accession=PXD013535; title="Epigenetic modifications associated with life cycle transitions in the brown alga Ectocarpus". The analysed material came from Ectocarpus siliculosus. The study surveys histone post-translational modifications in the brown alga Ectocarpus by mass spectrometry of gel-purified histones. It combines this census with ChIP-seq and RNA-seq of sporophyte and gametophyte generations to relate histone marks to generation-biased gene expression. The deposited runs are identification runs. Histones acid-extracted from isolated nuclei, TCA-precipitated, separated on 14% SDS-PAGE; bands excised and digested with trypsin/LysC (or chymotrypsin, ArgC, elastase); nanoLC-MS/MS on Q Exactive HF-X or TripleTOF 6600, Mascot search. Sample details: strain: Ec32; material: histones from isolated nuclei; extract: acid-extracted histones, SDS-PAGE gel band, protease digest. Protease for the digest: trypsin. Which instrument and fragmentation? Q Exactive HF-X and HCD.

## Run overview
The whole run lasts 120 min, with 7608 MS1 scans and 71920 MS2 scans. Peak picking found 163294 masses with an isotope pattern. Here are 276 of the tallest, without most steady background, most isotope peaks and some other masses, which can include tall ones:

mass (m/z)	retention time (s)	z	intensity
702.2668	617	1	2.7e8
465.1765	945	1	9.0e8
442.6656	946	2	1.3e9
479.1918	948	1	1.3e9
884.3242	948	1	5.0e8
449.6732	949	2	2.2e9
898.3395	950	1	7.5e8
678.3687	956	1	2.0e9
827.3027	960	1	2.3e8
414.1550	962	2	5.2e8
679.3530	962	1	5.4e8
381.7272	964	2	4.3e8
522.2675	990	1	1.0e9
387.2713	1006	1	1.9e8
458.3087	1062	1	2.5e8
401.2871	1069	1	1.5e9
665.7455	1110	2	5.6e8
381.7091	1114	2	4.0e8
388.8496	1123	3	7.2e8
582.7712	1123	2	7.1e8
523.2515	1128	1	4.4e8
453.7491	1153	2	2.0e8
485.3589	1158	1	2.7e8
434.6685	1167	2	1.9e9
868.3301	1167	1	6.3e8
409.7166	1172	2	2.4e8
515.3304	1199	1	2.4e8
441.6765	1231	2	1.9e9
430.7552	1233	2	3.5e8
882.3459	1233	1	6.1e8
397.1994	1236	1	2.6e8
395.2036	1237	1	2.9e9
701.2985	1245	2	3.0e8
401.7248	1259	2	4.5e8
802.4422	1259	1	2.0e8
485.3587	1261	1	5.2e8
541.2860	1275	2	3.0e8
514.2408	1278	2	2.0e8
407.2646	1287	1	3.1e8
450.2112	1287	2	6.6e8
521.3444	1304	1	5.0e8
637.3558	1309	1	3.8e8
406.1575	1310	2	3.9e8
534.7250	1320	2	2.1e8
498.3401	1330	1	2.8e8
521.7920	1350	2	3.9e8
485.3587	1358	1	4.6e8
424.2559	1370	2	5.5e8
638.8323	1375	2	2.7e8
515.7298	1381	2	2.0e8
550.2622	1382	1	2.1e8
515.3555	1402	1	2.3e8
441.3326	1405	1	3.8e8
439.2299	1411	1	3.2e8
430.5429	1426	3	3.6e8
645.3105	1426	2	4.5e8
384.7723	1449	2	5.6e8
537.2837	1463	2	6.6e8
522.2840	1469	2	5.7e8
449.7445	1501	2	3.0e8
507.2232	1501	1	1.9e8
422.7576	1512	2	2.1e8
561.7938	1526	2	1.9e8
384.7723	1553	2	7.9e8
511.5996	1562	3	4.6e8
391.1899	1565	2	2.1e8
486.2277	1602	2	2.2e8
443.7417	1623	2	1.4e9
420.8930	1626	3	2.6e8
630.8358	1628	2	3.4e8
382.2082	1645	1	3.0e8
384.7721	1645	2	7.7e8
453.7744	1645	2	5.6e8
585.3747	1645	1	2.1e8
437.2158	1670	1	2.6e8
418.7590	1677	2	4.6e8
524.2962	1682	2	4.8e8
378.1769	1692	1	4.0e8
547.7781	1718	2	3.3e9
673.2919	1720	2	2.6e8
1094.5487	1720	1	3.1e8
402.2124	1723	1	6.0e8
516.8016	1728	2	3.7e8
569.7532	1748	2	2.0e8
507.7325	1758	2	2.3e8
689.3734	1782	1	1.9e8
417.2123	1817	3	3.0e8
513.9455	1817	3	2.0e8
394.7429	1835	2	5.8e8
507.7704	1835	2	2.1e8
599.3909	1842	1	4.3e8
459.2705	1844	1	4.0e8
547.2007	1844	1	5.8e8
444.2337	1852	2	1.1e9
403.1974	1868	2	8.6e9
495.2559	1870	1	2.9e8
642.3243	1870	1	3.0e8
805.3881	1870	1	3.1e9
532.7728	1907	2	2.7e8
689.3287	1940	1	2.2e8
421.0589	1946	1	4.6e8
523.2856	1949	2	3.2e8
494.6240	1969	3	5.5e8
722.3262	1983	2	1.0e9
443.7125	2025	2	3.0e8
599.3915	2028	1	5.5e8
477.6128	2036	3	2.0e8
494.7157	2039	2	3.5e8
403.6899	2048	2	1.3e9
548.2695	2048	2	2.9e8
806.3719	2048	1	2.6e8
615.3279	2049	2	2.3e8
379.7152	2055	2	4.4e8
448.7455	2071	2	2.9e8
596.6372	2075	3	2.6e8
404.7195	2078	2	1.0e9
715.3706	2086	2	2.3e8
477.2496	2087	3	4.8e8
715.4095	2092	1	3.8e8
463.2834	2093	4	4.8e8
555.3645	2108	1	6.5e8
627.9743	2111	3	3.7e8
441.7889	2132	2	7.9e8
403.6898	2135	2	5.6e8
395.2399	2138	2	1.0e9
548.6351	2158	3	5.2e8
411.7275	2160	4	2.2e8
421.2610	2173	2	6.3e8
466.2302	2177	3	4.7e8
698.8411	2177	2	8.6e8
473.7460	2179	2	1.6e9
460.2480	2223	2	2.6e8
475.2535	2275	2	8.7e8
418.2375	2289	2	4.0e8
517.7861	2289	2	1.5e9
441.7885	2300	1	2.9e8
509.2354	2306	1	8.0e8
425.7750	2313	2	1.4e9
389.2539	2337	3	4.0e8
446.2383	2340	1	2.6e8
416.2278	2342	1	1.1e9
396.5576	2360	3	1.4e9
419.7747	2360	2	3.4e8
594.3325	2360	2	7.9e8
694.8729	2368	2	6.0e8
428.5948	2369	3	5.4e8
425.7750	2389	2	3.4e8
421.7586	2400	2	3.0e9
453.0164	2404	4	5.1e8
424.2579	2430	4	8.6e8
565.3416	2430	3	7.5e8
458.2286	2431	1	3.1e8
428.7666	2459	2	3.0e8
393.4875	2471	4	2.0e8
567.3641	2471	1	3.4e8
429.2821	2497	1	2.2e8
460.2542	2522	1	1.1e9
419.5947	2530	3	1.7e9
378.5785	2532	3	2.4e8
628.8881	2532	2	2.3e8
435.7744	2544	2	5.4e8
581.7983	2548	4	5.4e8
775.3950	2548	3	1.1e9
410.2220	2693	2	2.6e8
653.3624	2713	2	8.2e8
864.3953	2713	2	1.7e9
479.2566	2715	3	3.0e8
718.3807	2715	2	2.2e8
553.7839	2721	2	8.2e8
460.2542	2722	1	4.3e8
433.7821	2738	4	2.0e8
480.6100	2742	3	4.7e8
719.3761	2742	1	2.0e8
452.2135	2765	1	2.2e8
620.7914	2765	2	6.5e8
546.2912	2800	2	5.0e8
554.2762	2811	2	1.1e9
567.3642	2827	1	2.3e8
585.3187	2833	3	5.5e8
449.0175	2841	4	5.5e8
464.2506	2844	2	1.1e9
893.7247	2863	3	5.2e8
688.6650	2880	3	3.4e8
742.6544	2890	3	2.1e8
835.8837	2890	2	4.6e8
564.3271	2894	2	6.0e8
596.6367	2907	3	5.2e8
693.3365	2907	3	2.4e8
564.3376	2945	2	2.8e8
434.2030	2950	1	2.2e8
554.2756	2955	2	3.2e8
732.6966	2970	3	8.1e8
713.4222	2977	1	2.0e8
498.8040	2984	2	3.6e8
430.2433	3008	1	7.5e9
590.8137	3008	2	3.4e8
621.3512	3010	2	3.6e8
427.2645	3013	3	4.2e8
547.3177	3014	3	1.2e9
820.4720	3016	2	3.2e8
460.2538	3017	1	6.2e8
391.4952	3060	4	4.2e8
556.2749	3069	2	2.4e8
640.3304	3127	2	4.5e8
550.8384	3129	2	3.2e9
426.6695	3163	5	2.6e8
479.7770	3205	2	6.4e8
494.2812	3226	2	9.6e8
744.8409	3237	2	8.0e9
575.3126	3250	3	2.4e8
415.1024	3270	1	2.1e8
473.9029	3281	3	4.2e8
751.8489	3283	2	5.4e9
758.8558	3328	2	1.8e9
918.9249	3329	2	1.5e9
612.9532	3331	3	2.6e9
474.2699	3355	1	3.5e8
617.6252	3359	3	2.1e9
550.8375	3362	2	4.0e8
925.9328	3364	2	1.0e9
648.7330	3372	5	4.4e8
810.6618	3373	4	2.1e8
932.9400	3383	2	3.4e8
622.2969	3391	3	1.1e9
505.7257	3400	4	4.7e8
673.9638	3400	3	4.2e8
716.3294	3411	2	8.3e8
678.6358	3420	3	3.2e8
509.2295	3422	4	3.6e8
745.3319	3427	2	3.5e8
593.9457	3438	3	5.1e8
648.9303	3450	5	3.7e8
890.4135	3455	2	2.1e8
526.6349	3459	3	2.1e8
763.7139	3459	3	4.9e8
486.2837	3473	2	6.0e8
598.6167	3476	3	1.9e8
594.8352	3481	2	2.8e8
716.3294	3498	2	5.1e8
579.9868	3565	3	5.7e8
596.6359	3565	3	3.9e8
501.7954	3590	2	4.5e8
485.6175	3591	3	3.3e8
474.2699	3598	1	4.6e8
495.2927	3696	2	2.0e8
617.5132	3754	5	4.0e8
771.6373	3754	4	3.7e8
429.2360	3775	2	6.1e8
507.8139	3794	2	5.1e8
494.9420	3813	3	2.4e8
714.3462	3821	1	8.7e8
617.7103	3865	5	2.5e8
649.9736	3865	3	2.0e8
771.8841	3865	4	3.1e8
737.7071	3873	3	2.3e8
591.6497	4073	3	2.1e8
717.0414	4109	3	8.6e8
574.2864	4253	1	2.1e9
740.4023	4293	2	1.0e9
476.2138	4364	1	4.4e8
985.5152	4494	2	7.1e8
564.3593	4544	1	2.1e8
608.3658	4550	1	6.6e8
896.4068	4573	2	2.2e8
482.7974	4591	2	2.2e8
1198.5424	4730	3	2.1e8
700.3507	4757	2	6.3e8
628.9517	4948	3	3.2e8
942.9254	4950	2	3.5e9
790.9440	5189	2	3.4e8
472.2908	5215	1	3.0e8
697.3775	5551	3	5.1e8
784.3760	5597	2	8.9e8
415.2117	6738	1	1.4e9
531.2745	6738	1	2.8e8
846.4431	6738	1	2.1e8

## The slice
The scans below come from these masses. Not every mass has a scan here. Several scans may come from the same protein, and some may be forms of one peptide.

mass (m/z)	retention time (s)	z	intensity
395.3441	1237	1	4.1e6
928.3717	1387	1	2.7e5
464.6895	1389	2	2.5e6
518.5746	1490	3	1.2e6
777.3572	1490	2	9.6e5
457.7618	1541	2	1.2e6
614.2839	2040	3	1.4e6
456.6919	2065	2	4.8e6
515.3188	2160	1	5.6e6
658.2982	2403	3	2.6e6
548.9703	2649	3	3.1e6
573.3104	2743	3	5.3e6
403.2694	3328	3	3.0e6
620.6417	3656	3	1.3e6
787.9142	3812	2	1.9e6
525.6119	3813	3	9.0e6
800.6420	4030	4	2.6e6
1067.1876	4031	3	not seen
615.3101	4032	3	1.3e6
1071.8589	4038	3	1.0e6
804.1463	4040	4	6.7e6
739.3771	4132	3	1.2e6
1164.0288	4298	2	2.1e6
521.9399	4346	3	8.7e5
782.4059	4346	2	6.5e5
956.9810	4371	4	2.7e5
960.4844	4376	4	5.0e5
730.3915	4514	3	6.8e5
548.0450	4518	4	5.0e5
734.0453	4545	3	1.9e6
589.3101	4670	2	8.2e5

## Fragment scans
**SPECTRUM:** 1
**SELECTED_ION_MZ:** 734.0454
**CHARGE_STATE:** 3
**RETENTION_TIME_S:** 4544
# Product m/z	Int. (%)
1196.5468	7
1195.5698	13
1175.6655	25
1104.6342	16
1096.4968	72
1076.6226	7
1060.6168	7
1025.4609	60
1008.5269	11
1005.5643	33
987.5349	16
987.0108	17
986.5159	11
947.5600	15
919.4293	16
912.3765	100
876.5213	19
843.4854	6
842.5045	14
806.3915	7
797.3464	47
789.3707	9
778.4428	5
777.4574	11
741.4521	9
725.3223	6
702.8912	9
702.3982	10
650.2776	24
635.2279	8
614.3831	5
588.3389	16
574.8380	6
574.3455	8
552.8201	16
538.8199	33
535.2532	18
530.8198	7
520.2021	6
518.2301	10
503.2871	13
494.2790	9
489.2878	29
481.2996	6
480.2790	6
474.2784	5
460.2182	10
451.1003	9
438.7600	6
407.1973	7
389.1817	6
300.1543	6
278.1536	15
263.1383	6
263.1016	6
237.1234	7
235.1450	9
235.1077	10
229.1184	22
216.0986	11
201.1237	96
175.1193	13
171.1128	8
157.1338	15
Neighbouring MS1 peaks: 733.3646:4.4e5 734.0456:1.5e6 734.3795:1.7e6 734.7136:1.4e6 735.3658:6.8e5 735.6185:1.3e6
Peptide: DIKEK(me)LTYVALDFDQEMK
Confidence in the match: 50%
Alternative assignments: DIK(me)EKLTYVALDFDQEMK, 50%
Too few site-determining ions to place the modification firmly.
From: Actin (ACT1, D7FQK6)
Fragment assignments, assuming the first:
  278.1536 y2
  407.1973 y3
  535.2532 y4
  650.2776 y5
  797.3464 y6
  912.3765 y7
  1025.4609 y8
  1096.4968 y9
  1195.5698 y10
  986.5159 y16(2+)
  229.1184 b2
  741.4521 b6
  842.5045 b7
  1005.5643 b8
  503.2871 b8(2+)
  1104.6342 b9
  552.8201 b9(2+)
  1175.6655 b10
  588.3389 b10(2+)
  702.3982 b12(2+)
  389.1817 y3-H2O
  518.2301 y4-NH3
  494.2790 b8-H2O(2+)
  201.1237 a2
  171.1128 int(VA)
  235.1077 int(DF-CO)
  235.1450 int(YV-CO)
  263.1016 int(DF)
  263.1383 int(YV)
  300.1543 int(ALD)
  520.2021 int(FDQE)
  987.0108 y16(2+)+i

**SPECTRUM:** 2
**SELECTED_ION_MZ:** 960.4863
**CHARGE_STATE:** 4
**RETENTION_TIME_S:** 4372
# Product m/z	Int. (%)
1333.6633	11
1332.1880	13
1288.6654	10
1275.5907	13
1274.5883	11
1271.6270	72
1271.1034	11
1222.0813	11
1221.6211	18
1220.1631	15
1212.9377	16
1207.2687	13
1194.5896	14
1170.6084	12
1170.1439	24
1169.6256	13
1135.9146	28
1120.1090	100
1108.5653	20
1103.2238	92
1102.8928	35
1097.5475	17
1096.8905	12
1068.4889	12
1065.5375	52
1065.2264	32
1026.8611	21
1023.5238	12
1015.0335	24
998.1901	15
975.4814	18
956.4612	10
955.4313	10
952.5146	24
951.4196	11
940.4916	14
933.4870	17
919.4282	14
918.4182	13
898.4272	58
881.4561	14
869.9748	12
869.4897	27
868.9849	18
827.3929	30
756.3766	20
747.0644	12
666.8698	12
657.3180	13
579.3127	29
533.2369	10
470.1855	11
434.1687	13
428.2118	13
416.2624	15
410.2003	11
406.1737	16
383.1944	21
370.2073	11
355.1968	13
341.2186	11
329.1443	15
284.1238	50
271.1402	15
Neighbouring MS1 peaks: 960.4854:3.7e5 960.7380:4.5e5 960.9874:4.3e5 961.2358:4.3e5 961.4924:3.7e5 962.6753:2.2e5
Peptide: TTGC(pam)VLDSGDGVSHTVPIYEGYALPHAINRLDLAGR
Confidence in the match: 35%
From: Actin (ACT1, D7FQK6), if the peptide is right
Fragment assignments:
  416.2624 y4
  666.8698 y12(2+)
  868.9849 y16(2+)
  933.4870 y17(2+)
  1015.0335 y18(2+)
  1120.1090 y20(2+)
  747.0644 y20(3+)
  1169.6256 y21(2+)
  1220.1631 y22(2+)
  1288.6654 y23(2+)
  1332.1880 y24(2+)
  940.4916 y26(3+)
  1026.8611 y29(3+)
  1065.2264 y30(3+)
  1102.8928 y31(3+)
  1135.9146 y32(3+)
  1212.9377 y34(3+)
  434.1687 b4
  533.2369 b5
  406.1737 a4
  329.1443 int(GDGV)
  869.4897 y16(2+)+i
  1103.2238 y31(3+)+i

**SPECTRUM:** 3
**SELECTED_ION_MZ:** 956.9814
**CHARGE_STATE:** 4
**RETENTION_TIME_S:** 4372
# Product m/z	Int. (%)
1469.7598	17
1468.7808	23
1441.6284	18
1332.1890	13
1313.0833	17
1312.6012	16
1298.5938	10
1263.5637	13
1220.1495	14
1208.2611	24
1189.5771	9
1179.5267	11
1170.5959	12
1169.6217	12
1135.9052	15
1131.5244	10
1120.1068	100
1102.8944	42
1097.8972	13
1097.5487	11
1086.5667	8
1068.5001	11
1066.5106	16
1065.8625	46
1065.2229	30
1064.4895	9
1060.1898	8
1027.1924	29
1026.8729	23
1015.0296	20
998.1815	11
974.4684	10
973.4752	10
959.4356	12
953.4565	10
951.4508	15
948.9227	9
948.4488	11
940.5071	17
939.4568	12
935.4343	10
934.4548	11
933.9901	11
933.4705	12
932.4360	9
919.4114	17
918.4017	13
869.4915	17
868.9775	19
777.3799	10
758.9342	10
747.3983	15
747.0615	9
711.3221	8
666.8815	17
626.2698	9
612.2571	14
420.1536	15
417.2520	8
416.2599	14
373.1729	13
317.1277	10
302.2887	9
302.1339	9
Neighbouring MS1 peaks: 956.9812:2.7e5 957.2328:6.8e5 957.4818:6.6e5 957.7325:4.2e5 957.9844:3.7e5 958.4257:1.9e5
Peptide: TTGC(cam)VLDSGDGVSHTVPIYEGYALPHAINRLDLAGR
Confidence in the match: 90%
From: Actin (ACT1, D7FQK6)
Fragment assignments:
  416.2599 y4
  666.8815 y12(2+)
  758.9342 y14(2+)
  868.9775 y16(2+)
  1015.0296 y18(2+)
  1120.1068 y20(2+)
  747.0615 y20(3+)
  1169.6217 y21(2+)
  1220.1495 y22(2+)
  1332.1890 y24(2+)
  940.5071 y26(3+)
  1026.8729 y29(3+)
  1065.2229 y30(3+)
  1102.8944 y31(3+)
  1135.9052 y32(3+)
  1208.2611 y34(3+)
  420.1536 b4
  1064.4895 b21-H2O(2+)
  317.1277 int(GC(cam)V)
  373.1729 int(LDSG)
  747.3983 y20(3+)+i

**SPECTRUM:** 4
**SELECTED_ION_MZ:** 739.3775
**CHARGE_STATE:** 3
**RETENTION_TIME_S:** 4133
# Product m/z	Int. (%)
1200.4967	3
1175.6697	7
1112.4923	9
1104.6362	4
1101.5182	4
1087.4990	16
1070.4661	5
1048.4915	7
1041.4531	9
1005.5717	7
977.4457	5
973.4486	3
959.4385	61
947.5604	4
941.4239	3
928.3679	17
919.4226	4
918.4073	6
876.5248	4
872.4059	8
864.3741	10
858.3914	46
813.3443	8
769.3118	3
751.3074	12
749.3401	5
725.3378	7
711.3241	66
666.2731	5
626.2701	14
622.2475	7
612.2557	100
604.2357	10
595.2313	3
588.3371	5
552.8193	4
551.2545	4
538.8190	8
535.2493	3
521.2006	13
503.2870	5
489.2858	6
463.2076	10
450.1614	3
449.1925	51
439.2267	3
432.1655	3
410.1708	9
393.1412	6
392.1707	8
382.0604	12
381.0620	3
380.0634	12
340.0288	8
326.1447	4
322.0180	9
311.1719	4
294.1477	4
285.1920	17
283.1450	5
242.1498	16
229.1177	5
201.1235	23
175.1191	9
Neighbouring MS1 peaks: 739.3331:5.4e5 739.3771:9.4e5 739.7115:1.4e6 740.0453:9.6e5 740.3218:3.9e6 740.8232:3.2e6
Peptide: DIK(me)EKLTYVALDFDQEM(ox)K
Confidence in the match: 50%
Alternative assignments: DIKEK(me)LTYVALDFDQEM(ox)K, 50%
Too few site-determining ions to place the modification firmly.
From: Actin (ACT1, D7FQK6)
Fragment assignments, assuming the first:
  294.1477 y2
  551.2545 y4
  666.2731 y5
  813.3443 y6
  928.3679 y7
  1041.4531 y8
  1112.4923 y9
  229.1177 b2
  1005.5717 b8
  503.2870 b8(2+)
  1104.6362 b9
  552.8193 b9(2+)
  1175.6697 b10
  588.3371 b10(2+)
  864.3741 y7-CH4SO
  1048.4915 y9-CH4SO
  201.1235 a2

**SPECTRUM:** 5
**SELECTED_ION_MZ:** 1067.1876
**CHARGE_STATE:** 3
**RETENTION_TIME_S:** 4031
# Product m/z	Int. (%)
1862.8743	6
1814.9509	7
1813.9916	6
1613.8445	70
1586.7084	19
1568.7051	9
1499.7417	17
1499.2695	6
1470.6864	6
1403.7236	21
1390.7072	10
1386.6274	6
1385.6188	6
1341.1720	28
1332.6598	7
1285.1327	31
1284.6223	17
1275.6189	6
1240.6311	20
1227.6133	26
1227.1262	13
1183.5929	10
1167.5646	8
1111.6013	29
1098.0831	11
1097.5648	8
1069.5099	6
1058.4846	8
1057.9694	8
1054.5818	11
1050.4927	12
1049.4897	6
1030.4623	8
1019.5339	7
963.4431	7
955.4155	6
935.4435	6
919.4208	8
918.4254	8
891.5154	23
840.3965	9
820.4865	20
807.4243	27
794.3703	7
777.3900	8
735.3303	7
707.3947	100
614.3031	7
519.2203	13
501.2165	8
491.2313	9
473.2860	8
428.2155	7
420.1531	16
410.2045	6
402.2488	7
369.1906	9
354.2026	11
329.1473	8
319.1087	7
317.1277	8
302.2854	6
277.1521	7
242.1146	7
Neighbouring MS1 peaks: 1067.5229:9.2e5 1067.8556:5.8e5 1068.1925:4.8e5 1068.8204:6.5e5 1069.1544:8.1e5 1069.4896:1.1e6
Compared with scan 3, the neutral mass is about 625.36 Da lighter. Recurring here: scan 3's b4. Shifted by that mass, divided by the ion's charge: scan 3's y12(2+) to 354.2026 (y6(2+) here), y20(2+) to 807.4243 (y14(2+) here), y24(2+) to 1019.5339 (y18(2+) here).
Peptide: TTGC(cam)VLDSGDGVSHTVPIYEGYALPHAINR
Confidence in the match: 99%
From: Actin (ACT1, D7FQK6)
Fragment assignments:
  402.2488 y3
  473.2860 y4
  707.3947 y6
  354.2026 y6(2+)
  820.4865 y7
  891.5154 y8
  1054.5818 y9
  1111.6013 y10
  1240.6311 y11
  1403.7236 y12
  1613.8445 y14
  807.4243 y14(2+)
  1813.9916 y16
  1019.5339 y18(2+)
  1097.5648 y20(2+)
  1183.5929 y22(2+)
  1227.1262 y23(2+)
  1284.6223 y24(2+)
  1341.1720 y25(2+)
  1390.7072 y26(2+)
  420.1531 b4
  519.2203 b5
  1586.7084 b16
  1499.7417 y13-NH3
  1275.6189 y24-H2O(2+)
  1332.6598 y25-NH3(2+)
  242.1146 b3-H2O
  501.2165 b5-H2O
  614.3031 b6-H2O
  735.3303 b15-H2O(2+)
  1568.7051 b16-H2O
  491.2313 a5
  317.1277 int(GC(cam)V)
  319.1087 int(TGC(cam))
  329.1473 int(GDGV)
  1285.1327 y24(2+)+i

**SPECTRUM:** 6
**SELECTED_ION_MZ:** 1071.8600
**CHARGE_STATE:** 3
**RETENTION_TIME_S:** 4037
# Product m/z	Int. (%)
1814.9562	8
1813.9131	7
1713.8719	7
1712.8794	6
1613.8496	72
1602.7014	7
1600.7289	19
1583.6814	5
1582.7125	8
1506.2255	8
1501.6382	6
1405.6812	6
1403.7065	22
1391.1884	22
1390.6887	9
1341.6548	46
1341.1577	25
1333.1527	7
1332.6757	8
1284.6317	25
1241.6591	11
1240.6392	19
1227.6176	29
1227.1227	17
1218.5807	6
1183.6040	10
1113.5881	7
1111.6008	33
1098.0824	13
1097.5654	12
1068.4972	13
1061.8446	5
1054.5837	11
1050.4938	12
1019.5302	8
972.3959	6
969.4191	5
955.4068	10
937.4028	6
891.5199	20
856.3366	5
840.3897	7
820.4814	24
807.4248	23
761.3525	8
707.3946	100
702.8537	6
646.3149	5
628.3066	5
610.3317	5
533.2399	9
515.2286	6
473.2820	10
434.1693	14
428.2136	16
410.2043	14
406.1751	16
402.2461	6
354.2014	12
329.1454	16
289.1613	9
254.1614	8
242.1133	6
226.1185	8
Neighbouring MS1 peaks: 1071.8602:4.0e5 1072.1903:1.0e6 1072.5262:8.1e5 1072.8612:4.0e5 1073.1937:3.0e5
Relative to scan 5, this peptide measures about 14.02 Da heavier. Recurring here: that scan's y14(2+), y18(2+), y20(2+), y22(2+), y23(2+), y24(2+), y25(2+) and y26(2+). Shifted by that mass: scan 5's b4 to 434.1693, b5 to 533.2399, b16 to 1600.7289.
Peptide: TTGC(pam)VLDSGDGVSHTVPIYEGYALPHAINR
Confidence in the match: 75%
From: Actin (ACT1, D7FQK6), if the peptide is right
Fragment assignments:
  289.1613 y2
  402.2461 y3
  473.2820 y4
  610.3317 y5
  707.3946 y6
  354.2014 y6(2+)
  820.4814 y7
  891.5199 y8
  1054.5837 y9
  1111.6008 y10
  1240.6392 y11
  1403.7065 y12
  1613.8496 y14
  807.4248 y14(2+)
  1712.8794 y15
  1019.5302 y18(2+)
  1097.5654 y20(2+)
  1183.6040 y22(2+)
  1227.1227 y23(2+)
  1284.6317 y24(2+)
  1341.1577 y25(2+)
  1390.6887 y26(2+)
  1506.2255 y28(2+)
  434.1693 b4
  533.2399 b5
  646.3149 b6
  761.3525 b7
  1501.6382 b15
  1600.7289 b16
  1218.5807 y23-NH3(2+)
  1332.6757 y25-NH3(2+)
  242.1133 b3-H2O
  515.2286 b5-H2O
  628.3066 b6-H2O
  1582.7125 b16-H2O
  840.3897 b17-H2O(2+)
  406.1751 a4
  329.1454 int(GDGV)
  1227.6176 y23(2+)+i
  1341.6548 y25(2+)+i
  1391.1884 y26(2+)+i
  1713.8719 y15+i

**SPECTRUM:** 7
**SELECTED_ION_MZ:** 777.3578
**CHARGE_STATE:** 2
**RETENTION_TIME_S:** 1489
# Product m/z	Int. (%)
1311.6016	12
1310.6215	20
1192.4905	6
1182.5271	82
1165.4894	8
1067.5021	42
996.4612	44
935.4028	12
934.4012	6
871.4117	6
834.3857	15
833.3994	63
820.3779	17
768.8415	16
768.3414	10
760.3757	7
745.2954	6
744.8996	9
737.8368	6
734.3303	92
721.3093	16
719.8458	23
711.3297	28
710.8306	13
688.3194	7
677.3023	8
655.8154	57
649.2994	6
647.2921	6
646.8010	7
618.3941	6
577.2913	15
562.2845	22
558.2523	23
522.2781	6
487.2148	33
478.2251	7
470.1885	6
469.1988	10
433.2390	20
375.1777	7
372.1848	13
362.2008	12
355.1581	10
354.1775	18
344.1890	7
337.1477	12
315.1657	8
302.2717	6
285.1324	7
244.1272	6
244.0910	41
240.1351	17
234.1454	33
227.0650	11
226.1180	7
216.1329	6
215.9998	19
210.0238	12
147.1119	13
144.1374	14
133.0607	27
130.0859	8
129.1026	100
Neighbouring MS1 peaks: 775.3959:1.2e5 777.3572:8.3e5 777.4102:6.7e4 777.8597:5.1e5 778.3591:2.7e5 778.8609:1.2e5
Peptide: DQKDAYVGDEAQSK
Confidence in the match: 99%
From: Actin (ACT1, D7FQK6)
Fragment assignments:
  147.1119 y1
  234.1454 y2
  362.2008 y3
  433.2390 y4
  562.2845 y5
  677.3023 y6
  734.3303 y7
  833.3994 y8
  996.4612 y9
  1067.5021 y10
  1182.5271 y11
  1310.6215 y12
  655.8154 y12(2+)
  719.8458 y13(2+)
  244.0910 b2
  372.1848 b3
  487.2148 b4
  558.2523 b5
  721.3093 b6
  820.3779 b7
  1192.4905 b11
  129.1026 y1-H2O
  130.0859 y1-NH3
  216.1329 y2-H2O
  1165.4894 y11-NH3
  646.8010 y12-H2O(2+)
  647.2921 y12-NH3(2+)
  710.8306 y13-H2O(2+)
  711.3297 y13-NH3(2+)
  227.0650 b2-NH3
  354.1775 b3-H2O
  355.1581 b3-NH3
  469.1988 b4-H2O
  470.1885 b4-NH3
  344.1890 a3
  768.3414 precursor-H2O(2+)
  768.8415 precursor-NH3(2+)
  244.1272 int(KD)
  315.1657 int(KDA)
  478.2251 int(KDAY)

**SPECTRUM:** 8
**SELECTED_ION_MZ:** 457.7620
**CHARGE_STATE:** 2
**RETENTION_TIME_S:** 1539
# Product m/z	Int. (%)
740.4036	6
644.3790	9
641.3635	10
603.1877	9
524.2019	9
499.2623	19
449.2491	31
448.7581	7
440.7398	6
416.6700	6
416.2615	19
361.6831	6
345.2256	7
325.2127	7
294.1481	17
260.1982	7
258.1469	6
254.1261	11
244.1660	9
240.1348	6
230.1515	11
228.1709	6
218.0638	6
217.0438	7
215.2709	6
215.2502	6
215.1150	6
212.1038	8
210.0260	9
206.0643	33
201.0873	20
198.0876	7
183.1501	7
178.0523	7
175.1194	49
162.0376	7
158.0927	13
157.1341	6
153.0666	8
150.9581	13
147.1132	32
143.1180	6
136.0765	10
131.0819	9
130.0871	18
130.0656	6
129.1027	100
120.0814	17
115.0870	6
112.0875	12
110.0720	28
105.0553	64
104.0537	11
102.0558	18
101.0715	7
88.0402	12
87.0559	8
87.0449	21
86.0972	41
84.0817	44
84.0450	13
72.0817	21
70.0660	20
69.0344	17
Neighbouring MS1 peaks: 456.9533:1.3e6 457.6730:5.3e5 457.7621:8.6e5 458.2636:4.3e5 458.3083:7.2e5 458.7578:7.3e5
Peptide: no reliable match

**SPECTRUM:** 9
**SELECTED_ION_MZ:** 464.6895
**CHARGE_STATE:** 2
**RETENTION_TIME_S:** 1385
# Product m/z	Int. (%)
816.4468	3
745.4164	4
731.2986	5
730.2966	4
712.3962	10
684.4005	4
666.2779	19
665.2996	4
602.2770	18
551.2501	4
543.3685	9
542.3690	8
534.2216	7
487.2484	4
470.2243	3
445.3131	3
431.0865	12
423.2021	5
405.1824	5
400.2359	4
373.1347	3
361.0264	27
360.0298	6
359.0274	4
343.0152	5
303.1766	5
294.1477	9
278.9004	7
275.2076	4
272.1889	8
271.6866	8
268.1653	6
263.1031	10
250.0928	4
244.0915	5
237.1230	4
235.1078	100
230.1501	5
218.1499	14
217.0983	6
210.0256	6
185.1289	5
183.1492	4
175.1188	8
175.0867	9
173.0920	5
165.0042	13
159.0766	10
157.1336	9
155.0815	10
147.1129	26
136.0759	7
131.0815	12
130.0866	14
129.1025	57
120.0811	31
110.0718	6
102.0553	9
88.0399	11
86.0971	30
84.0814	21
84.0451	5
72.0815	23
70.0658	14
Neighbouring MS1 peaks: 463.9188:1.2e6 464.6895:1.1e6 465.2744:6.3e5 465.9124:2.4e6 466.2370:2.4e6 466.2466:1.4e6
Peptide: DFDQEM(ox)K
Confidence in the match: 98%
From: Actin (ACT1, D7FQK6)
Fragment assignments:
  147.1129 y1
  294.1477 y2
  551.2501 y4
  666.2779 y5
  263.1031 b2
  129.1025 y1-H2O
  130.0866 y1-NH3
  230.1501 y2-CH4SO
  405.1824 y3-H2O
  487.2484 y4-CH4SO
  534.2216 y4-NH3
  602.2770 y5-CH4SO
  88.0399 a1
  235.1078 a2
  373.1347 int(DQE)
  84.0451 immonium E-H2O
  84.0814 immonium K-NH3
  102.0553 immonium E
  120.0811 immonium F

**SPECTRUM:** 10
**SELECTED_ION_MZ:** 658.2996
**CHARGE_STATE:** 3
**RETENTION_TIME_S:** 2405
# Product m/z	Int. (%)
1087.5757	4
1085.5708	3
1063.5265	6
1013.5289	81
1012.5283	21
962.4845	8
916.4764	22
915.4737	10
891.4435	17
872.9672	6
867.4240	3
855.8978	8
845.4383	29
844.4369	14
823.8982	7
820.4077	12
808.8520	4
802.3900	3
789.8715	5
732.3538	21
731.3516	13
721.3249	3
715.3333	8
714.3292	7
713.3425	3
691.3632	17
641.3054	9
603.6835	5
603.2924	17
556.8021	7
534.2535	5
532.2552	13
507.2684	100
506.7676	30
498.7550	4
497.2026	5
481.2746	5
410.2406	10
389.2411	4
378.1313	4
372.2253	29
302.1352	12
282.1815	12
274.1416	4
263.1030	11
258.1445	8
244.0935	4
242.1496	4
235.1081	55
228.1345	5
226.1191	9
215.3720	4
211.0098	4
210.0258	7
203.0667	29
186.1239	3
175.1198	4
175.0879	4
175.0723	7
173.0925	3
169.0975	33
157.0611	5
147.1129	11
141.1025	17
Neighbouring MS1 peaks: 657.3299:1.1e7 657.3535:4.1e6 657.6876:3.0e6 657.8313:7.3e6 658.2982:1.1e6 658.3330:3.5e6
Peptide: DFDQEM(ox)KTAAESSQLEK
Confidence in the match: 99%
From: Actin (ACT1, D7FQK6)
Fragment assignments:
  147.1129 y1
  389.2411 y3
  691.3632 y6
  820.4077 y7
  891.4435 y8
  962.4845 y9
  1063.5265 y10
  855.8978 y15(2+)
  263.1030 b2
  378.1313 b3
  258.1445 y2-H2O
  802.3900 y7-H2O
  789.8715 y14-NH3(2+)
  823.8982 y15-CH4SO(2+)
  497.2026 b8-H2O(2+)
  235.1081 a2
  372.2253 int(KTAA)

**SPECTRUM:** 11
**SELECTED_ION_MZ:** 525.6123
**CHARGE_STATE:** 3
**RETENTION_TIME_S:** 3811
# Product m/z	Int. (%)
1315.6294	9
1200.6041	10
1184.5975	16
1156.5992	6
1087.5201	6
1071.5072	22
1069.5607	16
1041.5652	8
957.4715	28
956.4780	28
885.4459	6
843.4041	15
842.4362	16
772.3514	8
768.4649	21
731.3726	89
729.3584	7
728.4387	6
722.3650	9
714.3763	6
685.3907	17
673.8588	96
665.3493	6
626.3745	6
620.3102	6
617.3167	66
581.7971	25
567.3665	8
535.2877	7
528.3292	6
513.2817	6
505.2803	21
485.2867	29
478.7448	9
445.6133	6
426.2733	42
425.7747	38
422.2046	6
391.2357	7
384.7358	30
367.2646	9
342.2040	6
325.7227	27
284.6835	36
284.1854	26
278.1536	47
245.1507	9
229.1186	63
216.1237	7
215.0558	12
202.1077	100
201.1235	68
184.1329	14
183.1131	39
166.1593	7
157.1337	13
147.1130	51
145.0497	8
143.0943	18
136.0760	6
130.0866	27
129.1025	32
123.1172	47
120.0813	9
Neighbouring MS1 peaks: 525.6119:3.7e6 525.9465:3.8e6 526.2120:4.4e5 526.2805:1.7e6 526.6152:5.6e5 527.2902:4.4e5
Peptide: LDLAGRDLTDNLMK
Confidence in the match: 98%
From: Actin (ACT1, D7FQK6)
Fragment assignments:
  147.1130 y1
  278.1536 y2
  391.2357 y3
  505.2803 y4
  620.3102 y5
  581.7971 y10(2+)
  617.3167 y11(2+)
  673.8588 y12(2+)
  731.3726 y13(2+)
  229.1186 b2
  342.2040 b3
  1184.5975 b11
  129.1025 y1-H2O
  130.0866 y1-NH3
  665.3493 y12-NH3(2+)
  722.3650 y13-H2O(2+)
  201.1235 a2
  1156.5992 a11

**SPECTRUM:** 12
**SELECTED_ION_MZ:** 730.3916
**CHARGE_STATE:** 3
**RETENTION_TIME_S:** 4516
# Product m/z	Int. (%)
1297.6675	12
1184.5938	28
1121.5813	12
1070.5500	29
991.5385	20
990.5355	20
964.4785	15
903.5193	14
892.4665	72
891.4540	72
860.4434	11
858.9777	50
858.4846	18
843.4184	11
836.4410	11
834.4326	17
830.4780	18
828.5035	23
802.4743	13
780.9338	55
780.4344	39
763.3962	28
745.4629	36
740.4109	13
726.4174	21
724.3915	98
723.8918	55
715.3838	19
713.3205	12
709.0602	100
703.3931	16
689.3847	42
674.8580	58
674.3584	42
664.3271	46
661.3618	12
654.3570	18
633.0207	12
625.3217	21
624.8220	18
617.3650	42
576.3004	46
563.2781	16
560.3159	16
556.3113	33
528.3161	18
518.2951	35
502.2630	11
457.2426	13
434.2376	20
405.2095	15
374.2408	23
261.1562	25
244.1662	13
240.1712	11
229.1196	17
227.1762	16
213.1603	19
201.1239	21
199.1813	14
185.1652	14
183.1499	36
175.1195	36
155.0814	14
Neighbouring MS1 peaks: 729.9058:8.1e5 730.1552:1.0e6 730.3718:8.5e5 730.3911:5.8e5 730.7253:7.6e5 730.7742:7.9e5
Peptide: LDLAGRDLTDNLM(ox)KVLTER
Confidence in the match: 99%
From: Actin (ACT1, D7FQK6)
Fragment assignments:
  175.1195 y1
  405.2095 y3
  518.2951 y4
  617.3650 y5
  745.4629 y6
  560.3159 y9(2+)
  654.3570 y17(3+)
  229.1196 b2
  1070.5500 b10
  1184.5938 b11
  1297.6675 b12
  836.4410 b15(2+)
  528.3161 y9-CH4SO(2+)
  201.1239 a2
  709.0602 precursor-CH4SO(3+)
  724.3915 precursor-H2O(3+)
Probably co-isolated: KAGAEVIGISSDADHTEFVKENNLSMTLLSDIGGK [z=5] - y3 261.1562, y4 374.2408, b5 457.2426, b6 556.3113, y6 576.3004, y7 689.3847, b8 726.4174, y8 802.4743, y9 903.5193

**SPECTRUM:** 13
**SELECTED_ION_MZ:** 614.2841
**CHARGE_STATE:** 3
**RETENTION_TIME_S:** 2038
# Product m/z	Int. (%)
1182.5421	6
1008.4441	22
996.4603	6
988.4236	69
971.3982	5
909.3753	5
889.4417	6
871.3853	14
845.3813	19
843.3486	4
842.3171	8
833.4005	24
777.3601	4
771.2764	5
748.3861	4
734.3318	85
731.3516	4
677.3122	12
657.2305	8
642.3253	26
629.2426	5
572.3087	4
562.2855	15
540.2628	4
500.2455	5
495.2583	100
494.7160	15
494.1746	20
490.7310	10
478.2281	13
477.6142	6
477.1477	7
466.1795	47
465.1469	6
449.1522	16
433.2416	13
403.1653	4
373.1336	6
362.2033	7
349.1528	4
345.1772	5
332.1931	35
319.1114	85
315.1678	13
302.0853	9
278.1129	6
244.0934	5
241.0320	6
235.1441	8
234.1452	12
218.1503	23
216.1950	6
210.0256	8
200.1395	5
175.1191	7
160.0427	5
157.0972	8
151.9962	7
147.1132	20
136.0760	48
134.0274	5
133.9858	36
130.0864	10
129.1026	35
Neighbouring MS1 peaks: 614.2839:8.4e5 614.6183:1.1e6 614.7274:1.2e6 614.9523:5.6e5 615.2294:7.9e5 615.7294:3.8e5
Against scan 7, this peptide measures about 287.13 Da heavier. Recurring here: scan 7's y3, y4, y5, y6, y7, y8, y9 and y11. Shifted by that mass: that scan's b5 to 845.3813 (b8 here), b6 to 1008.4441 (b9 here).
Peptide: VGMDQKDAYVGDEAQSK
Confidence in the match: 99%
From: Actin (ACT1, D7FQK6)
Fragment assignments:
  147.1132 y1
  234.1452 y2
  362.2033 y3
  433.2416 y4
  562.2855 y5
  677.3122 y6
  734.3318 y7
  833.4005 y8
  996.4603 y9
  1182.5421 y11
  777.3601 y14(2+)
  871.3853 y16(2+)
  157.0972 b2
  403.1653 b4
  845.3813 b8
  1008.4441 b9
  130.0864 y1-NH3
  345.1772 y3-NH3
  129.1026 a2
  315.1678 int(KDA)
  373.1336 int(GDEA)
  478.2281 int(KDAY)
  136.0760 immonium Y

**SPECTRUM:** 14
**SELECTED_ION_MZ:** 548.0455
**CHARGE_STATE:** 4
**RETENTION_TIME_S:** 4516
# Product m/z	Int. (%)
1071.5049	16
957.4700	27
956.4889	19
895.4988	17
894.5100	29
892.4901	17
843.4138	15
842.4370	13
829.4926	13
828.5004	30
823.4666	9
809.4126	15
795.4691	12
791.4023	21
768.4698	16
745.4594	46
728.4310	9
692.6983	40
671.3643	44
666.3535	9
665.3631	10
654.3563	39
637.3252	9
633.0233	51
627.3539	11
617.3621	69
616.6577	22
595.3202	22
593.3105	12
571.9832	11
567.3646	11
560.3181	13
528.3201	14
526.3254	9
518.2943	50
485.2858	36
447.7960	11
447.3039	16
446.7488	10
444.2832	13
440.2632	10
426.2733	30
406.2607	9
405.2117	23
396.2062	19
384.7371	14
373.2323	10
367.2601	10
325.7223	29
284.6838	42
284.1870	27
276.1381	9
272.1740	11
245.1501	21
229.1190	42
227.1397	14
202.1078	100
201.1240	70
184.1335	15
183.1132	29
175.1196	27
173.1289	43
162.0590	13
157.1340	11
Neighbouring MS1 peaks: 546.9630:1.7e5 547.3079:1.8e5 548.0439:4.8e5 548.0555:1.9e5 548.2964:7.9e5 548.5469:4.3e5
The same neutral mass as scan 12, at another charge and at about the same time. The peaks in common include that scan's b2, y1, y3, y4, y5, y6, y9(2+) and y17(3+).
Peptide: LDLAGRDLTDNLM(ox)KVLTER
Confidence in the match: 99%
From: Actin (ACT1, D7FQK6)
Fragment assignments:
  175.1196 y1
  405.2117 y3
  518.2943 y4
  617.3621 y5
  745.4594 y6
  373.2323 y6(2+)
  892.4901 y7
  446.7488 y7(2+)
  560.3181 y9(2+)
  616.6577 y16(3+)
  654.3563 y17(3+)
  692.6983 y18(3+)
  229.1190 b2
  728.4310 y6-NH3
  828.5004 y7-CH4SO
  201.1240 a2

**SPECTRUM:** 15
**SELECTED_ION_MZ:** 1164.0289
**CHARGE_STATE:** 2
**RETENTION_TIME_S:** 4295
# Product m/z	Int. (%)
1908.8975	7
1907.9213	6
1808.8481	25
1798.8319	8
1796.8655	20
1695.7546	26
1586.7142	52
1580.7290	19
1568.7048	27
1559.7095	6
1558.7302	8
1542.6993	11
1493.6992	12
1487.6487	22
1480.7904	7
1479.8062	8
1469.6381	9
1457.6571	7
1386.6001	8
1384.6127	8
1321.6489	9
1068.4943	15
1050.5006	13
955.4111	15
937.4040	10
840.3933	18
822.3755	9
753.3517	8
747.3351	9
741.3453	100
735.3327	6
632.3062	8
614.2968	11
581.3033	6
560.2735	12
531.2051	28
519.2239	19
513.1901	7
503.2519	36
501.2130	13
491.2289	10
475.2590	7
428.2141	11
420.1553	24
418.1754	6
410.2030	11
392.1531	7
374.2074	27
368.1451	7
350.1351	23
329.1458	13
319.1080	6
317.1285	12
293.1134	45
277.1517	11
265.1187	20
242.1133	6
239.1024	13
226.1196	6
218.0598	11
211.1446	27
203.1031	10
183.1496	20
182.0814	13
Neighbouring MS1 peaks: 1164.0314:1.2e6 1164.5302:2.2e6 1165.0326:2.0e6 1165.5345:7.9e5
Relative to scan 5, the neutral mass is about 872.50 Da lighter. The peaks in common include that scan's b4, b5 and b16. Moved by the same mass: that scan's y9 to 182.0814 (y1 here), y10 to 239.1024 (y2 here), y14 to 741.3453 (y6 here).
Peptide: TTGC(cam)VLDSGDGVSHTVPIYEGY
Confidence in the match: 99%
From: Actin (ACT1, D7FQK6)
Fragment assignments:
  182.0814 y1
  239.1024 y2
  368.1451 y3
  531.2051 y4
  741.3453 y6
  1321.6489 y12
  1493.6992 y14
  1580.7290 y15
  1695.7546 y16
  1808.8481 y17
  1907.9213 y18
  203.1031 b2
  420.1553 b4
  519.2239 b5
  632.3062 b6
  747.3351 b7
  1386.6001 b14
  1487.6487 b15
  1586.7142 b16
  1796.8655 b18
  350.1351 y3-H2O
  242.1133 b3-H2O
  501.2130 b5-H2O
  614.2968 b6-H2O
  1469.6381 b15-H2O
  1568.7048 b16-H2O
  491.2289 a5
  183.1496 int(PI-CO)
  211.1446 int(PI)
  218.0598 int(GC(cam))
  265.1187 int(YE-CO)
  293.1134 int(YE)
  317.1285 int(GC(cam)V)
  319.1080 int(TGC(cam))
  329.1458 int(GDGV)
  374.2074 int(PIY)
  418.1754 int(TGC(cam)V)
  503.2519 int(PIYE)
  560.2735 int(PIYEG)

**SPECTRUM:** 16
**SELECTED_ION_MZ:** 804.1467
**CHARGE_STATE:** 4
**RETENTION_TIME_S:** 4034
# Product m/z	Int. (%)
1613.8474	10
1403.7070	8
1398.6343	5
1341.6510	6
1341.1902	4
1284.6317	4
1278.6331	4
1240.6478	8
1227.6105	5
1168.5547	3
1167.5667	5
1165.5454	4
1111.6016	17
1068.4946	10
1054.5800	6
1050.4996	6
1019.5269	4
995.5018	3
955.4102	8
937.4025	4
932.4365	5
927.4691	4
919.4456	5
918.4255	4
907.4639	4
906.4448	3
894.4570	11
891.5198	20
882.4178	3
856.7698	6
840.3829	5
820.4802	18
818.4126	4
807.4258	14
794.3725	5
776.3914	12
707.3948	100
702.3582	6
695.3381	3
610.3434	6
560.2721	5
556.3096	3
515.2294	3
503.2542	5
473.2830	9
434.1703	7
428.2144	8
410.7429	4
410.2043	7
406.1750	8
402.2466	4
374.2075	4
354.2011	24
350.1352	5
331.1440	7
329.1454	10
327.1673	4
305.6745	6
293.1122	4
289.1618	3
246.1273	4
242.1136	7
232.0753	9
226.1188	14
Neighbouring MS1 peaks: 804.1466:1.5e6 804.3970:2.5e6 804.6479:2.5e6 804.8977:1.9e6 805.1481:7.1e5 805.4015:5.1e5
Compared with scan 5, the neutral mass is about 14.02 Da heavier. Recurring here: scan 5's y9, y10, y11, y12, y14, y14(2+), y18(2+) and y24(2+). Shifted by that mass: that scan's b4 to 434.1703.
Peptide: TTGC(pam)VLDSGDGVSHTVPIYEGYALPHAINR
Confidence in the match: 75%
From: Actin (ACT1, D7FQK6), if the peptide is right
Fragment assignments:
  289.1618 y2
  402.2466 y3
  473.2830 y4
  610.3434 y5
  305.6745 y5(2+)
  707.3948 y6
  354.2011 y6(2+)
  820.4802 y7
  410.7429 y7(2+)
  891.5198 y8
  1054.5800 y9
  1111.6016 y10
  556.3096 y10(2+)
  1240.6478 y11
  1403.7070 y12
  702.3582 y12(2+)
  1613.8474 y14
  807.4258 y14(2+)
  1019.5269 y18(2+)
  818.4126 y23(3+)
  1284.6317 y24(2+)
  894.4570 y25(3+)
  927.4691 y26(3+)
  434.1703 b4
  242.1136 b3-H2O
  515.2294 b5-H2O
  840.3829 b17-H2O(2+)
  406.1750 a4
  232.0753 int(GC(pam))
  293.1122 int(YE)
  329.1454 int(GDGV)
  331.1440 int(GC(pam)V)
  350.1352 int(YEG)
  374.2075 int(PIY)
  503.2542 int(PIYE)
  560.2721 int(PIYEG)

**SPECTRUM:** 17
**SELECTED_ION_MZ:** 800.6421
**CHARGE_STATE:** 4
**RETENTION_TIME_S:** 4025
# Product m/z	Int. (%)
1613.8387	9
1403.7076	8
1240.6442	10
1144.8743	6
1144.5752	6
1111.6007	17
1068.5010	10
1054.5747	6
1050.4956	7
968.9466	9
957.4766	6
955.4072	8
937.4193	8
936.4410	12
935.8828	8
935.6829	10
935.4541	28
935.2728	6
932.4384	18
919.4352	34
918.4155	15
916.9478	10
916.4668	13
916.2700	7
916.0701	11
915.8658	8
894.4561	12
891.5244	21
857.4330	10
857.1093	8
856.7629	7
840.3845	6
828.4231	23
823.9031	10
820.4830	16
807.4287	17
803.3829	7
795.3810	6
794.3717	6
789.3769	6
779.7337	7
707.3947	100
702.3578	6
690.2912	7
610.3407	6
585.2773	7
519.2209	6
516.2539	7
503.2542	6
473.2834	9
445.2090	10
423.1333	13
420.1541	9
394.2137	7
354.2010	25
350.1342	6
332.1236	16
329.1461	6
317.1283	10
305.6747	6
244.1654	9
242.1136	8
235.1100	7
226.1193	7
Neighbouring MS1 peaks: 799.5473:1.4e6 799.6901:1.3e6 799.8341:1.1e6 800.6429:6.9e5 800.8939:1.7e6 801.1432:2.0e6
The same neutral mass as scan 5, in a different charge state and at about the same time. Shared peaks include that scan's y7, y8, y9, y10, y11, y12, y14 and y14(2+).
Peptide: TTGC(cam)VLDSGDGVSHTVPIYEGYALPHAINR
Confidence in the match: 90%
From: Actin (ACT1, D7FQK6)
Fragment assignments:
  473.2834 y4
  610.3407 y5
  305.6747 y5(2+)
  707.3947 y6
  354.2010 y6(2+)
  820.4830 y7
  891.5244 y8
  1054.5747 y9
  1111.6007 y10
  1240.6442 y11
  1403.7076 y12
  702.3578 y12(2+)
  1613.8387 y14
  807.4287 y14(2+)
  856.7629 y24(3+)
  894.4561 y25(3+)
  420.1541 b4
  519.2209 b5
  242.1136 b3-H2O
  317.1283 int(GC(cam)V)
  329.1461 int(GDGV)
  332.1236 int(YEG-H2O)
  350.1342 int(YEG)
  503.2542 int(PIYE)

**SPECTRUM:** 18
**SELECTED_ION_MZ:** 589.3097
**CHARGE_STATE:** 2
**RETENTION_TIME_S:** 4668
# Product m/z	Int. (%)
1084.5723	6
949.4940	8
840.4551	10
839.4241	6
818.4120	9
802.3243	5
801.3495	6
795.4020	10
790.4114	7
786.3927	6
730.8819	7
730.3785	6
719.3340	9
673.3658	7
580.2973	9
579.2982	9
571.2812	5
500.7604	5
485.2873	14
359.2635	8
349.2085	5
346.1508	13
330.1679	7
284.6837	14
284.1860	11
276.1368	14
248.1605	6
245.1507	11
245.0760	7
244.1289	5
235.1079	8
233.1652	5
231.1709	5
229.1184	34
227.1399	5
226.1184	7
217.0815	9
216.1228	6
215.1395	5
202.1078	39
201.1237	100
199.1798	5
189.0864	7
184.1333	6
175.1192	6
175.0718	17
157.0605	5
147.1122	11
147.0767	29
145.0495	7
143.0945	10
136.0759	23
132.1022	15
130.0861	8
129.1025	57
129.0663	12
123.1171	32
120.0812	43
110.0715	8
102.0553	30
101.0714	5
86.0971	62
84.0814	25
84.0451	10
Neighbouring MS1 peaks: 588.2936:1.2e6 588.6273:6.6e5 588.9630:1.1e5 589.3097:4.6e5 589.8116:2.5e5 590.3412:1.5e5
Peptide: DLTDNLM(ox)KVL
Confidence in the match: 50%
From: Actin (ACT1, D7FQK6), if the peptide is right
Fragment assignments:
  132.1022 y1
  231.1709 y2
  359.2635 y3
  949.4940 y8
  229.1184 b2
  330.1679 b3
  801.3495 b7-H2O
  802.3243 b7-NH3
  201.1237 a2
  580.2973 precursor-H2O(2+)
  84.0814 immonium K-NH3
  86.0971 immonium L/I

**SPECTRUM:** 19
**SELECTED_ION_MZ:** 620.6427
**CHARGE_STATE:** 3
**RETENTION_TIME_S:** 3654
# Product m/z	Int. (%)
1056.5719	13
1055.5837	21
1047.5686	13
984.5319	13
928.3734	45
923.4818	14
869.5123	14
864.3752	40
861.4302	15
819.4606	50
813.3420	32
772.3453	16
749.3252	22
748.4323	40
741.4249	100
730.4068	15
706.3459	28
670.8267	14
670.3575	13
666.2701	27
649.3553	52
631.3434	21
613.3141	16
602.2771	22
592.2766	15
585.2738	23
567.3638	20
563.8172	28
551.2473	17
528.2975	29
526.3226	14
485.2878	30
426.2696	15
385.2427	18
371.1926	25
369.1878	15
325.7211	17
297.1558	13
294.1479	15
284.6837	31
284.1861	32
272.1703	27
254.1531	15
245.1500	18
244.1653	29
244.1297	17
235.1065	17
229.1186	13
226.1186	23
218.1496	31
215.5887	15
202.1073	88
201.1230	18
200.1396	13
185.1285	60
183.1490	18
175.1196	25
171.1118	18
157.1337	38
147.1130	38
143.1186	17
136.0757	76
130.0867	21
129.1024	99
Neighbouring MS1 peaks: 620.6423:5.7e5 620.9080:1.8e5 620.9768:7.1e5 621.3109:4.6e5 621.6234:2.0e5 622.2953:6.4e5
Against scan 9, this peptide measures about 931.54 Da heavier. Shared peaks include that scan's y1, y2, y4 and y5.
Peptide: EK(me)LTYVALDFDQEM(ox)K
Confidence in the match: 99%
From: Actin (ACT1, D7FQK6)
Fragment assignments:
  147.1130 y1
  294.1479 y2
  551.2473 y4
  666.2701 y5
  813.3420 y6
  928.3734 y7
  385.2427 b3
  649.3553 b5
  748.4323 b6
  819.4606 b7
  1047.5686 b9
  129.1024 y1-H2O
  130.0867 y1-NH3
  602.2771 y5-CH4SO
  864.3752 y7-CH4SO
  254.1531 b2-H2O
  631.3434 b5-H2O
  730.4068 b6-H2O
  244.1653 a2
  136.0757 immonium Y

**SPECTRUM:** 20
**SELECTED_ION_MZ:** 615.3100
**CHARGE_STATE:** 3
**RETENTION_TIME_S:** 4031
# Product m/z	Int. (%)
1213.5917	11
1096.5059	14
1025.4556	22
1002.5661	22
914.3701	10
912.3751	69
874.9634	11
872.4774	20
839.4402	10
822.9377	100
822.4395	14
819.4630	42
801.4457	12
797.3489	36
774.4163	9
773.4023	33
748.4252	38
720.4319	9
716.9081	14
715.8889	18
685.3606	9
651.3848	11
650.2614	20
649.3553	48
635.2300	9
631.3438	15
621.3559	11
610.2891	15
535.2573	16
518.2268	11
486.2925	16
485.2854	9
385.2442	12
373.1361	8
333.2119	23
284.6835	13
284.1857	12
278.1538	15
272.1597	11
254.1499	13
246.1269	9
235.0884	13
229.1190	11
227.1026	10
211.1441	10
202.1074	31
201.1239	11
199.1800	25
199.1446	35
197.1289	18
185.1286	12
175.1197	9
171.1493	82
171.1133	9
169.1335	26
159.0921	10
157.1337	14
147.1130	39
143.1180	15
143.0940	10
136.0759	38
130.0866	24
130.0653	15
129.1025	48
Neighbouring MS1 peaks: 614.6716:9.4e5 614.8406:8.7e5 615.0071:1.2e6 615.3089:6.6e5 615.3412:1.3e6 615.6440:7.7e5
Relative to scan 19, this peptide measures about 16.00 Da lighter. Shared peaks include scan 19's b3, b5, b6, b7 and y1. Moved by the same mass: scan 19's y2 to 278.1538, y4 to 535.2573, y6 to 797.3489, y7 to 912.3751.
Peptide: EK(me)LTYVALDFDQEMK
Confidence in the match: 99%
From: Actin (ACT1, D7FQK6)
Fragment assignments:
  147.1130 y1
  278.1538 y2
  535.2573 y4
  797.3489 y6
  912.3751 y7
  1025.4556 y8
  1096.5059 y9
  272.1597 b2
  385.2442 b3
  486.2925 b4
  649.3553 b5
  748.4252 b6
  819.4630 b7
  129.1025 y1-H2O
  130.0866 y1-NH3
  518.2268 y4-NH3
  254.1499 b2-H2O
  631.3438 b5-H2O
  801.4457 b7-H2O
  720.4319 a6
  373.1361 int(DQE)
  136.0759 immonium Y

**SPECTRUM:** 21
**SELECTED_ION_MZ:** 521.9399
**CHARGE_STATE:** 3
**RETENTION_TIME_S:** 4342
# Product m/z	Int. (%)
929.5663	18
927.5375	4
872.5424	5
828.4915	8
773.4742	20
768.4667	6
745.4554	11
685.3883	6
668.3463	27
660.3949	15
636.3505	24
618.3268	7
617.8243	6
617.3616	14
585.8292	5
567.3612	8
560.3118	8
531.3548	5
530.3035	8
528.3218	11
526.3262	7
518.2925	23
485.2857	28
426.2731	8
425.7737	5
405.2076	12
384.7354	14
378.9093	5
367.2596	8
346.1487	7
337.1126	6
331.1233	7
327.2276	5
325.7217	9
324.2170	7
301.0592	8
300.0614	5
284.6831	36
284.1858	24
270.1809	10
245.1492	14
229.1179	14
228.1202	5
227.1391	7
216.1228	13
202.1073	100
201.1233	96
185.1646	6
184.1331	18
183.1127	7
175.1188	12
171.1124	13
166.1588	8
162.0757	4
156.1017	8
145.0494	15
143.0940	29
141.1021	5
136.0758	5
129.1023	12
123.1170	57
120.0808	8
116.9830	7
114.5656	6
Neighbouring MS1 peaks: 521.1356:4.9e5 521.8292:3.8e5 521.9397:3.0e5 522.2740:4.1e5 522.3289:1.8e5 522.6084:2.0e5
Compared with scan 14, this peptide measures about 625.36 Da lighter. Recurring here: that scan's y1, y3, y4, y5, y6 and y9(2+).
Peptide: DLTDNLM(ox)KVLTER
Confidence in the match: 99%
From: Actin (ACT1, D7FQK6)
Fragment assignments:
  175.1188 y1
  405.2076 y3
  518.2925 y4
  617.3616 y5
  745.4554 y6
  560.3118 y9(2+)
  617.8243 y10(2+)
  668.3463 y11(2+)
  229.1179 b2
  828.4915 y7-CH4SO
  585.8292 y10-CH4SO(2+)
  636.3505 y11-CH4SO(2+)
  201.1233 a2
  331.1233 int(TDN)
  618.3268 y10(2+)+i
Probably co-isolated: IGVIESLLAK [z=2] - b2 171.1124, b3 270.1809, y6 660.3949, y7 773.4742, y8 872.5424, y9 929.5663

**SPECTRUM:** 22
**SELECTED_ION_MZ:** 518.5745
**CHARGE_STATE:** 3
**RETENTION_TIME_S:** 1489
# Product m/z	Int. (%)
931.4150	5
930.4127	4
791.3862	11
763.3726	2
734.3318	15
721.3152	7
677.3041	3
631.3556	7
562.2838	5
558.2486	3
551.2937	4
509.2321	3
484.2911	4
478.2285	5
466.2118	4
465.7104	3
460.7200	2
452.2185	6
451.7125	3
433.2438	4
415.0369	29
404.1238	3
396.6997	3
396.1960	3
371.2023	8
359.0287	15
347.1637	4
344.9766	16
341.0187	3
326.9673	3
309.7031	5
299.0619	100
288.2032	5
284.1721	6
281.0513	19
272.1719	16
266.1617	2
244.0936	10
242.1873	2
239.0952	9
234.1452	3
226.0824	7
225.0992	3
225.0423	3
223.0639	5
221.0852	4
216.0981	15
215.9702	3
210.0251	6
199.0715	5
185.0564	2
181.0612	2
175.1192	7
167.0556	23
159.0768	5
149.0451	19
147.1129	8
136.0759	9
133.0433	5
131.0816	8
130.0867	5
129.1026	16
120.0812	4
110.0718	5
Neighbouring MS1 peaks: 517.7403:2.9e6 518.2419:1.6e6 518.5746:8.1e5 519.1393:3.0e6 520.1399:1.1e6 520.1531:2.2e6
Same neutral mass as scan 7, in a different charge state and at about the same time. Shared peaks include that scan's b5, b6, y1, y2, y4, y5, y6 and y7.
Peptide: DQKDAYVGDEAQSK
Confidence in the match: 99%
From: Actin (ACT1, D7FQK6)
Fragment assignments:
  147.1129 y1
  234.1452 y2
  433.2438 y4
  562.2838 y5
  677.3041 y6
  734.3318 y7
  244.0936 b2
  558.2486 b5
  721.3152 b6
  129.1026 y1-H2O
  130.0867 y1-NH3
  226.0824 b2-H2O
  216.0981 a2
  136.0759 immonium Y

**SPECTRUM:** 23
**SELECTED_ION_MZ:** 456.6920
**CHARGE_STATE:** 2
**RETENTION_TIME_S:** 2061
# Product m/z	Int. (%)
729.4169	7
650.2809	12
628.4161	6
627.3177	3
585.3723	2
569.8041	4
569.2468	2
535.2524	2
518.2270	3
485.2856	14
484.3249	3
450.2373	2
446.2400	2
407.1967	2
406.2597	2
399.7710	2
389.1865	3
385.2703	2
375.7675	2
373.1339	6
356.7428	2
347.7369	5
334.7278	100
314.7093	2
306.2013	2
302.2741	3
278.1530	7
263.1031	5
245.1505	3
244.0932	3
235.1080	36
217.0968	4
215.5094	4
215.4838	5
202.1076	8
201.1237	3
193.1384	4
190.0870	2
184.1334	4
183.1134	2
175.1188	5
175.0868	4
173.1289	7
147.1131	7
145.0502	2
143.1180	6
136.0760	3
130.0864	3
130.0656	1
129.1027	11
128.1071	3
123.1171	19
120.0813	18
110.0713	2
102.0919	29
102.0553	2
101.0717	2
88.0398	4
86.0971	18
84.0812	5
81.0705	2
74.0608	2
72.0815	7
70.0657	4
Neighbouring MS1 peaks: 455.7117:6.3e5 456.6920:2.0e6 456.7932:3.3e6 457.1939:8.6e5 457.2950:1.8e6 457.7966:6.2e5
Compared with scan 9, this peptide measures about 16.00 Da lighter. Shared peaks include scan 9's b2 and y1. Shifted by that mass: scan 9's y2 to 278.1530, y4 to 535.2524, y5 to 650.2809.
Peptide: DFDQEMK
Confidence in the match: 85%
From: Actin (ACT1, D7FQK6)
Fragment assignments:
  147.1131 y1
  278.1530 y2
  407.1967 y3
  535.2524 y4
  650.2809 y5
  263.1031 b2
  129.1027 y1-H2O
  130.0864 y1-NH3
  389.1865 y3-H2O
  518.2270 y4-NH3
  88.0398 a1
  235.1080 a2
  373.1339 int(DQE)
  84.0812 immonium K-NH3
  101.0717 immonium Q
  102.0553 immonium E
  120.0813 immonium F

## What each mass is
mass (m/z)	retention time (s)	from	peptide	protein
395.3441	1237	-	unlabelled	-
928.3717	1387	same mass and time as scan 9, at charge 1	DFDQEM(ox)K	ACT1
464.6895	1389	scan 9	DFDQEM(ox)K	ACT1
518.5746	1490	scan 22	DQKDAYVGDEAQSK	ACT1
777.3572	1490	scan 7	DQKDAYVGDEAQSK	ACT1
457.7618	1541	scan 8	unlabelled	-
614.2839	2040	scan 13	VGMDQKDAYVGDEAQSK	ACT1
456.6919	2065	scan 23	DFDQEMK	ACT1
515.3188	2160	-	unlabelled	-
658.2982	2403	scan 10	DFDQEM(ox)KTAAESSQLEK	ACT1
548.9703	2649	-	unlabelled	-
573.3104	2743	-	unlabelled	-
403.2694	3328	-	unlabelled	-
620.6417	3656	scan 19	EK(me)LTYVALDFDQEM(ox)K	ACT1
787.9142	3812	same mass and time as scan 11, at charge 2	LDLAGRDLTDNLMK	ACT1
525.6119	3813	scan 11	LDLAGRDLTDNLMK	ACT1
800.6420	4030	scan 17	TTGC(cam)VLDSGDGVSHTVPIYEGYALPHAINR	ACT1
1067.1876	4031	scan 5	TTGC(cam)VLDSGDGVSHTVPIYEGYALPHAINR	ACT1
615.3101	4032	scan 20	EK(me)LTYVALDFDQEMK	ACT1
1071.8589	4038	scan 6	TTGC(pam)VLDSGDGVSHTVPIYEGYALPHAINR (uncertain)	ACT1, if the peptide is right
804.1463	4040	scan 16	TTGC(pam)VLDSGDGVSHTVPIYEGYALPHAINR (uncertain)	ACT1, if the peptide is right
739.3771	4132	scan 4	DIK(me)EKLTYVALDFDQEM(ox)K (site uncertain)	ACT1
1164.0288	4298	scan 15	TTGC(cam)VLDSGDGVSHTVPIYEGY	ACT1
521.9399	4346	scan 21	DLTDNLM(ox)KVLTER	ACT1
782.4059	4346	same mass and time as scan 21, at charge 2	DLTDNLM(ox)KVLTER	ACT1
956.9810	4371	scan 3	TTGC(cam)VLDSGDGVSHTVPIYEGYALPHAINRLDLAGR	ACT1
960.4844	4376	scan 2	TTGC(pam)VLDSGDGVSHTVPIYEGYALPHAINRLDLAGR (only a guess)	ACT1, if the peptide is right
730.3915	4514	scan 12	LDLAGRDLTDNLM(ox)KVLTER	ACT1
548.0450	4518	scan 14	LDLAGRDLTDNLM(ox)KVLTER	ACT1
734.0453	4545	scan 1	DIKEK(me)LTYVALDFDQEMK (site uncertain)	ACT1
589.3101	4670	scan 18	DLTDNLM(ox)KVL (only a guess)	ACT1, if the peptide is right

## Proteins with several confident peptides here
- Scans 1, 3, 4, 5, 7, 9, 10, 11, 12, 13, 14, 15, 17, 19, 20, 21, 22 and 23: 12 peptides of Actin (ACT1, D7FQK6). These scans cover residues 46-62, 149-197 and 212-239 of its 376 residues. Scans 2, 6, 16 and 18 may belong here too.